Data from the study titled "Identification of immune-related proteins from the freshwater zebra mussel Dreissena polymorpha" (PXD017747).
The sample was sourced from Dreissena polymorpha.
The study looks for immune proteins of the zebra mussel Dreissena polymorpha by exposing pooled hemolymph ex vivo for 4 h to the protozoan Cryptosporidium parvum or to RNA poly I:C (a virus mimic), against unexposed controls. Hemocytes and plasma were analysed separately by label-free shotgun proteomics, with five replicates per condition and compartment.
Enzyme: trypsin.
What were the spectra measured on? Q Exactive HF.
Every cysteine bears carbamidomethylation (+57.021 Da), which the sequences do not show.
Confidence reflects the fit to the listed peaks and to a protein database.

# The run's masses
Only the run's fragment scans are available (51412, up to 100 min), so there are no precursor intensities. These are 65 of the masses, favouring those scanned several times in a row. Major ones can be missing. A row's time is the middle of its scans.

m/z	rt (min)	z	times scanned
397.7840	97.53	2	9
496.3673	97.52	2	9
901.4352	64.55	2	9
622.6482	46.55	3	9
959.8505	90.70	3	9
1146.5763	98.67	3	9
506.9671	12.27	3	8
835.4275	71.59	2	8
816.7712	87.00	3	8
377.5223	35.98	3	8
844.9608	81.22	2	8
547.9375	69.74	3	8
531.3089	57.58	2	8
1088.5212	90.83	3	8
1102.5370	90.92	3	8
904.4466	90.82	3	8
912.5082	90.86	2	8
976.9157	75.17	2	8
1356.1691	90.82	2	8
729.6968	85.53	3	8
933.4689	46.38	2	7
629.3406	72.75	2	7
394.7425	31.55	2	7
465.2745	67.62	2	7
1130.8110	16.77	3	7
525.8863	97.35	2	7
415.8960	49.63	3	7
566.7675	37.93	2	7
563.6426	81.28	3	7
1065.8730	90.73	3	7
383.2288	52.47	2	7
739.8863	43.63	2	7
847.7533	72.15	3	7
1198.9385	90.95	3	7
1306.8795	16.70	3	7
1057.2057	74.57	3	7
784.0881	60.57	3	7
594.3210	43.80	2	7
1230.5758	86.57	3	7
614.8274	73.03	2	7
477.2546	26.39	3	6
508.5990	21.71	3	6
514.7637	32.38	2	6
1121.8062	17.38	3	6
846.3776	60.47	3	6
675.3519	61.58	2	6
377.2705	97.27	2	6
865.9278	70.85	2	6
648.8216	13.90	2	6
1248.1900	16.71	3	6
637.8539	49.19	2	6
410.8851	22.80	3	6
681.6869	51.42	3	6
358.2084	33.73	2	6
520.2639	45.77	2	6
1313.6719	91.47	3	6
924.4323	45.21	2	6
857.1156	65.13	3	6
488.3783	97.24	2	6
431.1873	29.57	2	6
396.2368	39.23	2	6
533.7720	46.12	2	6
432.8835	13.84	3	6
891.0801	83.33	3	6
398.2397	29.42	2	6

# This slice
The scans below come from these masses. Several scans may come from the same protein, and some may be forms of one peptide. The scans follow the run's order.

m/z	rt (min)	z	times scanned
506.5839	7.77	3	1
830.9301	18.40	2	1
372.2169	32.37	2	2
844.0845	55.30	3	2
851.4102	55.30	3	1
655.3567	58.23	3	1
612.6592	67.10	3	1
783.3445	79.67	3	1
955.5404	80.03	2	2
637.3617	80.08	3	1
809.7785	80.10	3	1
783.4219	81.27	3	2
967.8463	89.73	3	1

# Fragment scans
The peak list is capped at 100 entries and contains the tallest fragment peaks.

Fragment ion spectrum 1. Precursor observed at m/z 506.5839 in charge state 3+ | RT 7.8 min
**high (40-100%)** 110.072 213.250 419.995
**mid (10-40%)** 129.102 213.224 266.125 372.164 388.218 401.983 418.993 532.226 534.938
Putative peptide: HQEHPNIHHPGSK (highly likely, 90%)
Assignments: 110.072 (Imm-H) | 388.218 (y_4) | 129.102 (y_1-H2O) | 266.125 (b_2) | 372.164 (b_6++) | 532.226 (b_4)

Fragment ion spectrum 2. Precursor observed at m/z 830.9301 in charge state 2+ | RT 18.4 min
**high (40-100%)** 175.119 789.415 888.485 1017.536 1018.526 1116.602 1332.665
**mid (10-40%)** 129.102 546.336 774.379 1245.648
Putative peptide: IGGTSEVEVNEKKDR (almost certain, 99%)
Assignments: 1017.536 (y_8) | 1116.602 (y_9) | 888.485 (y_7) | 175.119 (y_1) | 789.415 (y_6) | 1332.665 (y_11) | 1245.648 (y_10) | 774.379 (y_14++) | 546.336 (y_4)

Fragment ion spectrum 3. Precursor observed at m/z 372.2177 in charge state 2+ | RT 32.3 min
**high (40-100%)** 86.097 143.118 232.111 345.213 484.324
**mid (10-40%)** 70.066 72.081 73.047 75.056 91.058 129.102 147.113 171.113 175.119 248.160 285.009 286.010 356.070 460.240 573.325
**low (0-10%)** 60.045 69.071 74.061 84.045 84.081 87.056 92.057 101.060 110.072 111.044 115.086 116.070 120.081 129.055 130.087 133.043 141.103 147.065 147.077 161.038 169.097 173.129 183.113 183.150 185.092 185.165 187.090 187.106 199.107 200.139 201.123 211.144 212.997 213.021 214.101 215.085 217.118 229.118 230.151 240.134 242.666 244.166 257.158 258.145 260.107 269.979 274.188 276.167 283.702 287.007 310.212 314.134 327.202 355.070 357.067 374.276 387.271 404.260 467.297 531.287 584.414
Putative peptide: GIIDPTK (highly likely, 85%)
Assignments: 143.118 (a_2) | 86.097 (Imm-L/I) | 345.213 (y_3) | 70.066 (Imm-P) | 171.113 (b_2) | 147.113 (y_1) | 129.102 (y_1-H2O) | 573.325 (y_5) | 460.240 (y_4) | 248.160 (y_2) | 199.107 (int. PT) | 84.081 (Imm-K-NH3) | 327.202 (y_3-H2O) | 130.087 (y_1-NH3) | 74.061 (Imm-T) | 229.118 (int. ID) | 201.123 (int. ID-CO) | 230.151 (y_2-H2O) | 314.134 (int. DPT)

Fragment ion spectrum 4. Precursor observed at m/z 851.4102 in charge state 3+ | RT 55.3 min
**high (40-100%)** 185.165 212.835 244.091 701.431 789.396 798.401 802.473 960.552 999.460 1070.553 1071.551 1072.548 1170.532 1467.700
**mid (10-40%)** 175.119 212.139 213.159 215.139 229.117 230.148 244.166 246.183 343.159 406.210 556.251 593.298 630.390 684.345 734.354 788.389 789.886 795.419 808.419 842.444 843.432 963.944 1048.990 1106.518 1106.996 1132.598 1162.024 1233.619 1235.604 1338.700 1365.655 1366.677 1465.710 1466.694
Putative peptide: LVQDVANNTNEEAGDGTTAATVLAR with a sodium ion in place of a proton (+21.982 Da) (unlocalised) (about even, 40%)
Assignments: 960.552 (y_10) | 185.165 (a_2) | 999.460 (y_20++) | 802.473 (y_8) | 701.431 (y_7) | 1170.532 (y_23++) | 244.091 (int. AGD) | 1466.694 (y_15-NH3) | 630.390 (y_6) | 1162.024 (y_23-NH3++) | 963.944 (y_19++) | 1048.990 (y_21++) | 213.159 (b_2) | 175.119 (y_1) | 343.159 (int. VQD) | 1132.598 (y_12) | 1106.518 (y_22++) | 1465.710 (y_15-H2O)

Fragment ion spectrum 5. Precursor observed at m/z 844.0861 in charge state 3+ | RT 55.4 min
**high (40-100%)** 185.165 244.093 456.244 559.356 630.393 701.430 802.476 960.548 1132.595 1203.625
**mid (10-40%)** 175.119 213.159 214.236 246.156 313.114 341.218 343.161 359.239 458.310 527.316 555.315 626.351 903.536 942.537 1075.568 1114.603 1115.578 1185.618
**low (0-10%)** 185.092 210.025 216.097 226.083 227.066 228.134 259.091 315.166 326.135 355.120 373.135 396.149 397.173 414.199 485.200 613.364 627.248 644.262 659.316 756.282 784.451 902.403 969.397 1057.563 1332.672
Putative peptide: LVQDVANNTNEEAGDGTTAATVLAR (almost certain, 99%)
Assignments: 802.476 (y_8) | 701.430 (y_7) | 960.548 (y_10) | 630.393 (y_6) | 1132.595 (y_12) | 185.165 (a_2) | 559.356 (y_5) | 456.244 (b_4) | 244.093 (int. QD) | 1203.625 (y_13) | 359.239 (y_3) | 343.161 (int. VQD) | 213.159 (b_2) | 175.119 (y_1) | 1075.568 (y_11) | 555.315 (b_5) | 246.156 (y_2) | 458.310 (y_4) | 1185.618 (y_13-H2O) | 1115.578 (y_12-NH3) | 341.218 (b_3) | 527.316 (a_5) | 626.351 (b_6) | 942.537 (y_10-H2O) | 1332.672 (y_14) | 216.097 (int. NT) | 259.091 (int. EE) | 373.135 (int. NEE) | 228.134 (int. VQ) | 1057.563 (y_11-H2O) | 613.364 (y_6-NH3) | 414.199 (int. QDVA)

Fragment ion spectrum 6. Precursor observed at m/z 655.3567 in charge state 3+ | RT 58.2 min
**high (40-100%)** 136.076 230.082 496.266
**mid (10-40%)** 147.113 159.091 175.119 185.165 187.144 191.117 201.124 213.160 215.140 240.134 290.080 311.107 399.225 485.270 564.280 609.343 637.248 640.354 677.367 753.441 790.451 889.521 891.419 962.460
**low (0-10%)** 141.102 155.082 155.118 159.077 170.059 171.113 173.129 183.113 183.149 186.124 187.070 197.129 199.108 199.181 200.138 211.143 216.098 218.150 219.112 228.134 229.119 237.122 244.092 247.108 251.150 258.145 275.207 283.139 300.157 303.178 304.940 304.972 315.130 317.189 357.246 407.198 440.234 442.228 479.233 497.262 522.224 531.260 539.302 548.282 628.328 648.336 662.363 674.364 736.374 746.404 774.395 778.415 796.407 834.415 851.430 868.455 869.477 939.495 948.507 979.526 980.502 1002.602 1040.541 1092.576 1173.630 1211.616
Putative peptide: GAKVEYQDALVLLCEKK (almost certain, 99%)
Assignments: 136.076 (Imm-Y) | 790.451 (y_6) | 677.367 (y_5) | 147.113 (y_1) | 889.521 (y_7) | 240.134 (b_3-NH3) | 962.460 (b_9) | 564.280 (y_4) | 891.419 (b_8) | 485.270 (b_5) | 399.225 (int. DALV) | 275.207 (y_2) | 648.336 (b_6) | 796.407 (y_13-NH3++) | 1002.602 (y_8) | 300.157 (int. DAL) | 531.260 (int. LCEK) | 315.130 (int. QDA)

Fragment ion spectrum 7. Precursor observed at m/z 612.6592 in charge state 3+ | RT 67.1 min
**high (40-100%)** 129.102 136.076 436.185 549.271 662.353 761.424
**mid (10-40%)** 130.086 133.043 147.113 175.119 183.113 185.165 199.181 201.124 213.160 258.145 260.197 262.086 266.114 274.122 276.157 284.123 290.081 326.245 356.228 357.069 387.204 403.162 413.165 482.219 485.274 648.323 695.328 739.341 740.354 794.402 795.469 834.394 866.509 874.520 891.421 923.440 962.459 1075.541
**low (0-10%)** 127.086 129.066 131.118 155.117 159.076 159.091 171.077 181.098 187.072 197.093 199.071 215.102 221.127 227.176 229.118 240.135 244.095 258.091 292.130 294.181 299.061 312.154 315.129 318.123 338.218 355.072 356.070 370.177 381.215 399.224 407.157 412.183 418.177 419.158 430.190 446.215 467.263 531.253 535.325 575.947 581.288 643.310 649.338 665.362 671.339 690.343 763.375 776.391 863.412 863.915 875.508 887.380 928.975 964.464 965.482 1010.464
Compared with scan 6, this peptide measures about 128.09 Da lighter. Shared peaks include that scan's b_5, b_8, b_9 and y_1. Shifted by that mass: that scan's y_4 to 436.185 (y_3 here), y_5 to 549.271 (y_4 here), y_6 to 662.353 (y_5 here), y_7 to 761.424 (y_6 here).
Putative peptide: GAKVEYQDALVLLCEK (almost certain, 99%)
Assignments: 129.102 (y_1-H2O) | 136.076 (Imm-Y) | 549.271 (y_4) | 436.185 (y_3) | 662.353 (y_5) | 761.424 (y_6) | 147.113 (y_1) | 962.459 (b_9) | 891.421 (b_8) | 485.274 (b_5) | 185.165 (int. LV-CO) | 213.160 (int. LV) | 290.081 (int. CE) | 258.145 (y_2-H2O) | 130.086 (y_1-NH3) | 1075.541 (b_10) | 276.157 (y_2) | 133.043 (Imm-C(cam)) | 356.228 (b_4) | 201.124 (int. VE-CO) | 403.162 (int. LCE) | 274.122 (int. LC) | 326.245 (int. LVL) | 199.181 (int. LL-CO) | 387.204 (int. LLC) | 262.086 (int. CE-CO) | 129.066 (b_2) | 338.218 (b_4-H2O) | 446.215 (b_8++) | 292.130 (int. YQ) | 407.157 (int. YQD) | 418.177 (y_3-H2O) | 229.118 (int. VE) | 240.135 (b_3-NH3) | 419.158 (y_3-NH3) | 227.176 (int. LL) | 159.076 (int. DA-CO) | 244.095 (int. QD) | 776.391 (b_7) | 315.129 (int. QDA) | 531.253 (y_4-H2O) | 187.072 (int. DA) | 399.224 (int. DALV) | 467.263 (b_5-H2O) | 381.215 (y_6++)

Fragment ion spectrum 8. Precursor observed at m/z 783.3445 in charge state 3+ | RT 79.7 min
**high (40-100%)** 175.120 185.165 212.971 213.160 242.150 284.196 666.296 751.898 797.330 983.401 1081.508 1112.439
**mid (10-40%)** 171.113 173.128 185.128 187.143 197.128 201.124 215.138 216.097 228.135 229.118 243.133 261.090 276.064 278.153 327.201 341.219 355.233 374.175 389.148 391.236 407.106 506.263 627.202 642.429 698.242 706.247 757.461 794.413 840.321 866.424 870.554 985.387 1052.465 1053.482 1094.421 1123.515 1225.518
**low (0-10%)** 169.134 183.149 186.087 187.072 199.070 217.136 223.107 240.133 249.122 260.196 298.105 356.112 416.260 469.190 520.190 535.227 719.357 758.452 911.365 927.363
Putative peptide: VLAAAGSM(+15.99)GYDALEGEMCDLMK (almost certain, 99%)
Assignments: 983.401 (y_8) | 213.160 (b_2) | 185.165 (a_2) | 1112.439 (y_9) | 797.330 (y_6) | 666.296 (y_5) | 284.196 (b_3) | 278.153 (y_2) | 355.233 (b_4) | 407.106 (int. MCD) | 1052.465 (b_11) | 1094.421 (y_9-H2O) | 216.097 (int. AGS) | 391.236 (y_3) | 389.148 (int. CDL) | 506.263 (y_4) | 1123.515 (b_12) | 1225.518 (y_10) | 327.201 (int. LAAA) | 520.190 (int. MCDL)

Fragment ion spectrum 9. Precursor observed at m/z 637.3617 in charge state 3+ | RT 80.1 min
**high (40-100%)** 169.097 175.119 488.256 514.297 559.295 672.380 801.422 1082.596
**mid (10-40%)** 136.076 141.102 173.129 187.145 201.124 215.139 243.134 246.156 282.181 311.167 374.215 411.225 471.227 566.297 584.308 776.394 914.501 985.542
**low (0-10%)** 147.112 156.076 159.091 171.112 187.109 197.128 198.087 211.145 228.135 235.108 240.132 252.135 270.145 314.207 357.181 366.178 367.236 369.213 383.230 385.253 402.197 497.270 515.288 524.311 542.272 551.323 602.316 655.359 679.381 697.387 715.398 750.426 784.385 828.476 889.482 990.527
Putative peptide: ISSVQSILPALELANQAR (almost certain, 99%)
Assignments: 559.295 (y_5) | 672.380 (y_6) | 801.422 (y_7) | 1082.596 (y_10) | 488.256 (y_4) | 169.097 (int. PA) | 175.119 (y_1) | 914.501 (y_8) | 173.129 (a_2) | 201.124 (b_2) | 282.181 (int. LPA) | 411.225 (int. PALE) | 141.102 (int. PA-CO) | 985.542 (y_9) | 215.139 (int. LE-CO) | 584.308 (b_6-H2O) | 471.227 (y_4-NH3) | 374.215 (y_3) | 246.156 (y_2) | 243.134 (int. LE) | 228.135 (int. VQ) | 270.145 (b_3-H2O) | 715.398 (b_7) | 497.270 (b_5-H2O) | 211.145 (int. LP) | 828.476 (b_8) | 697.387 (b_7-H2O) | 402.197 (int. SSVQ) | 602.316 (b_6) | 187.109 (int. SV) | 524.311 (int. PALEL) | 542.272 (y_5-NH3) | 314.207 (int. SIL) | 369.213 (b_4-H2O)

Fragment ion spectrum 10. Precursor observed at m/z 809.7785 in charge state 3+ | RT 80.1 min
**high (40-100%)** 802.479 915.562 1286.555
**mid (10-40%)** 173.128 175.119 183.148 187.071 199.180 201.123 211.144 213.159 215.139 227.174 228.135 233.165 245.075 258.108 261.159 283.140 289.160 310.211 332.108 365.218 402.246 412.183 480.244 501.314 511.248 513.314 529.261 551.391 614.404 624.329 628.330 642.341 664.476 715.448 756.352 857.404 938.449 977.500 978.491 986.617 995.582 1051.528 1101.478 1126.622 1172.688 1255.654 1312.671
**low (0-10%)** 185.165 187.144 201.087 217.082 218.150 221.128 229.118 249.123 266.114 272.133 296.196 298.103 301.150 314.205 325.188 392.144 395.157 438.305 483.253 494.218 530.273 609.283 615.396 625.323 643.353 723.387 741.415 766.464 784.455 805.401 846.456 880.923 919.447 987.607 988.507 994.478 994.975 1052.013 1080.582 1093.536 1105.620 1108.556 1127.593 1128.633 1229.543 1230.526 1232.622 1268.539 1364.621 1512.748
Putative peptide: KPLVIISEDMEGEALSTLVLNR (almost certain, 99%)
Assignments: 802.479 (y_7) | 915.562 (y_8) | 501.314 (y_4) | 175.119 (y_1) | 715.448 (y_6) | 986.617 (y_9) | 402.246 (y_3) | 995.582 (b_9) | 614.404 (y_5) | 1126.622 (b_10) | 664.476 (b_6) | 310.211 (int. PLV) | 551.391 (b_5) | 642.341 (y_12-H2O++) | 332.108 (int. SED) | 1255.654 (b_11) | 289.160 (y_2) | 258.108 (int. GEA) | 628.330 (b_11++) | 1312.671 (b_12) | 211.144 (b_4-NH3++) | 296.196 (int. IIS-H2O) | 438.305 (b_4) | 1512.748 (b_14) | 314.205 (int. IIS) | 272.133 (y_2-NH3) | 784.455 (y_7-H2O)

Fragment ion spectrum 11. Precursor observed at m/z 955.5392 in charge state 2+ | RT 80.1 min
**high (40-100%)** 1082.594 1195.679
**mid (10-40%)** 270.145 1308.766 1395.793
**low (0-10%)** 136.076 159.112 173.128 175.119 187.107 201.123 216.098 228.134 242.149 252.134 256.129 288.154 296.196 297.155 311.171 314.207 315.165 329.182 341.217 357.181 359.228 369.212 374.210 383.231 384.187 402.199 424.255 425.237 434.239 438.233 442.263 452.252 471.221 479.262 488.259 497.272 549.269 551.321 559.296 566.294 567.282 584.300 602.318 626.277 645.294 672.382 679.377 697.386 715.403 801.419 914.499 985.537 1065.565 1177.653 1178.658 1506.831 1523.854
Same neutral mass as scan 9, at another charge and at about the same time. Shared peaks include scan 9's y_3, y_4, y_5, y_6, y_7, y_8, y_9 and y_10.
Putative peptide: ISSVQSILPALELANQAR (almost certain, 99%)
Assignments: 1082.594 (y_10) | 1195.679 (y_11) | 1395.793 (y_13) | 270.145 (b_3-H2O) | 1308.766 (y_12) | 1523.854 (y_14) | 201.123 (b_2) | 584.300 (b_6-H2O) | 672.382 (y_6) | 228.134 (int. VQ) | 369.212 (b_4-H2O) | 402.199 (int. SSVQ) | 801.419 (y_7) | 175.119 (y_1) | 914.499 (y_8) | 559.296 (y_5) | 311.171 (int. QSI-H2O) | 1065.565 (y_10-NH3) | 1506.831 (y_14-NH3) | 315.165 (int. SVQ) | 297.155 (int. SVQ-H2O) | 329.182 (int. QSI) | 497.272 (b_5-H2O) | 697.386 (b_7-H2O) | 159.112 (int. SV-CO) | 216.098 (int. QS) | 985.537 (y_9) | 442.263 (int. QSIL) | 296.196 (int. SIL-H2O) | 314.207 (int. SIL) | 173.128 (a_2) | 602.318 (b_6) | 288.154 (b_3) | 488.259 (y_4) | 374.210 (y_3) | 715.403 (b_7) | 1178.658 (y_11-NH3) | 187.107 (int. SV) | 1177.653 (y_11-H2O)

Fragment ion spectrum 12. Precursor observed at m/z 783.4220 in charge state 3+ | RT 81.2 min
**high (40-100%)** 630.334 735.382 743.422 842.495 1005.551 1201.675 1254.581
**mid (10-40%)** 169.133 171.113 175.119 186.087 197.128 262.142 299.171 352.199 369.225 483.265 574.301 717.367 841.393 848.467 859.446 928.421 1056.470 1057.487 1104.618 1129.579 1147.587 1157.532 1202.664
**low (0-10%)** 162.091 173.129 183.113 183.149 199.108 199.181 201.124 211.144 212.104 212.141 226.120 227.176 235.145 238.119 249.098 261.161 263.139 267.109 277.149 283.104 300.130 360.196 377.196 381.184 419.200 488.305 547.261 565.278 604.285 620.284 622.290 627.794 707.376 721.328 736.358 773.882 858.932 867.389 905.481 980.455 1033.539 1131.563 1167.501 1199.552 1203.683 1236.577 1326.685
Putative peptide: EHGLQGILGQNPVYVIFNPPR (almost certain, 99%)
Assignments: 1005.551 (y_8) | 743.422 (y_6) | 842.495 (y_7) | 630.334 (y_5) | 735.382 (b_7) | 1201.675 (y_10) | 369.225 (y_3) | 175.119 (y_1) | 169.133 (int. PV-CO) | 1147.587 (b_11) | 352.199 (y_3-NH3) | 848.467 (b_8) | 197.128 (int. PV) | 171.113 (int. GL) | 299.171 (int. GLQ) | 483.265 (y_4) | 1104.618 (y_9) | 717.367 (b_7-H2O) | 574.301 (b_11++) | 186.087 (int. QG) | 1129.579 (b_11-H2O) | 1033.539 (b_10) | 604.285 (b_6-H2O) | 905.481 (b_9) | 622.290 (b_6) | 267.109 (b_2) | 263.139 (int. VY) | 249.098 (b_2-H2O) | 212.104 (int. NP) | 300.130 (int. GQN) | 1326.685 (b_13-NH3) | 235.145 (int. VY-CO) | 419.200 (b_4-H2O) | 565.278 (b_5) | 547.261 (b_5-H2O) | 261.161 (int. IF) | 199.181 (int. IL-CO) | 227.176 (int. IL)

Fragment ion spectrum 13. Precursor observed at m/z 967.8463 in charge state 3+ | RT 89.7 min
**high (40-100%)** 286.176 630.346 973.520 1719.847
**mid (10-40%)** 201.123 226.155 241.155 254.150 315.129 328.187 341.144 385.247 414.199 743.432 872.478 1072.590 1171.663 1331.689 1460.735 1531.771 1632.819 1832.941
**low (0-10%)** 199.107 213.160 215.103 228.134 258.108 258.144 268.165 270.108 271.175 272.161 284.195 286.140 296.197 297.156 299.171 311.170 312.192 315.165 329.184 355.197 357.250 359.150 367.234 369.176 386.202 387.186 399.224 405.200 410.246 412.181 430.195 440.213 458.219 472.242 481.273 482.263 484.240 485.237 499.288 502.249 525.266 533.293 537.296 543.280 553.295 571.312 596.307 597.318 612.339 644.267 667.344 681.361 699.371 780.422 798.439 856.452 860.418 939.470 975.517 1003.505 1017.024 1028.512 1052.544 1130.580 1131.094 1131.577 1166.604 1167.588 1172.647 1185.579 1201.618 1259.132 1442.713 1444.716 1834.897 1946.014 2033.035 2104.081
Putative peptide: TALVDAAGVASLLSTAECVVTELPKEEK (almost certain, 99%)
Assignments: 630.346 (y_5) | 286.176 (b_3) | 1719.847 (y_15) | 973.520 (y_8) | 743.432 (y_6) | 1072.590 (y_9) | 1531.771 (y_13) | 1460.735 (y_12) | 1832.941 (y_16) | 1331.689 (y_11) | 1632.819 (y_14) | 328.187 (int. LVD) | 1171.663 (y_10) | 254.150 (int. ASL-H2O) | 872.478 (y_7) | 201.123 (int. SL) | 315.129 (int. DAAG) | 385.247 (b_4) | 226.155 (int. PK) | 387.186 (y_3-H2O) | 258.108 (int. DAA) | 286.140 (int. VDA) | 484.240 (int. PKEE) | 405.200 (y_3) | 482.263 (b_5-H2O) | 798.439 (b_9) | 681.361 (b_8-H2O) | 699.371 (b_8) | 553.295 (b_6-H2O) | 612.339 (y_5-H2O) | 357.250 (a_4) | 1052.544 (y_19++) | 355.197 (int. PKE) | 268.165 (b_3-H2O) | 213.160 (int. LV) | 272.161 (int. ASL) | 299.171 (int. AAGV) | 2104.081 (y_19) | 399.224 (int. ALVD) | 533.293 (y_4) | 860.418 (y_15++) | 258.144 (y_2-H2O) | 367.234 (b_4-H2O) | 284.195 (int. ALV) | 2033.035 (y_18) | 1946.014 (y_17) | 1017.024 (y_18++) | 780.422 (b_9-H2O) | 571.312 (b_6) | 228.134 (int. AGV) | 315.165 (int. GVAS) | 215.103 (int. VD) | 1259.132 (y_24++) | 1130.580 (y_21++) | 1201.618 (y_23++) | 1442.713 (y_12-H2O)

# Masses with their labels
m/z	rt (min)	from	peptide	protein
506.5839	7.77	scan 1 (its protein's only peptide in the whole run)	HQEHPNIHHPGSK	EF-hand domain-containing protein (A0A9D4N384) (rests on one peptide)
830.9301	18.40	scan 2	IGGTSEVEVNEKKDR	Heat shock protein 60 (A0A9D4HIY9)
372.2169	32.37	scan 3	GIIDPTK	Heat shock protein 60 (A0A9D4HIY9)
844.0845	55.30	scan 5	LVQDVANNTNEEAGDGTTAATVLAR	Heat shock protein 60 (A0A9D4HIY9)
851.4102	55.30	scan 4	LVQDVANNTNEEAGDGTTAATVLAR and a sodium ion in place of a proton (+21.982 Da), position not fixed by the fragments (only a guess)	Heat shock protein 60 (A0A9D4HIY9), if the peptide is right
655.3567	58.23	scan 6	GAKVEYQDALVLLCEKK	Heat shock protein 60 (A0A9D4HIY9)
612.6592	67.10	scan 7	GAKVEYQDALVLLCEK	Heat shock protein 60 (A0A9D4HIY9)
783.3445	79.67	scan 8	VLAAAGSM(+15.99)GYDALEGEMCDLMK	Heat shock protein 60 (A0A9D4HIY9)
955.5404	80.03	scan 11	ISSVQSILPALELANQAR	Heat shock protein 60 (A0A9D4HIY9)
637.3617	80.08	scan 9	ISSVQSILPALELANQAR	Heat shock protein 60 (A0A9D4HIY9)
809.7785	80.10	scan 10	KPLVIISEDMEGEALSTLVLNR	Heat shock protein 60 (A0A9D4HIY9)
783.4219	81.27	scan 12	EHGLQGILGQNPVYVIFNPPR	Constitutive coactivator of PPAR-gamma-like protein 1 (A0A9D4JLZ0)
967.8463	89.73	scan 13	TALVDAAGVASLLSTAECVVTELPKEEK	Heat shock protein 60 (A0A9D4HIY9)

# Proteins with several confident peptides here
- Scans 2, 3, 5, 6, 7, 8, 9, 10, 11 and 13: 9 peptides of Heat shock protein 60 (DPMN_062056, A0A9D4HIY9). These scans cover residues 102-126, 239-295, 411-425, 499-520, 522-528 and 532-559 of its 580 residues. Scan 4 may belong here too.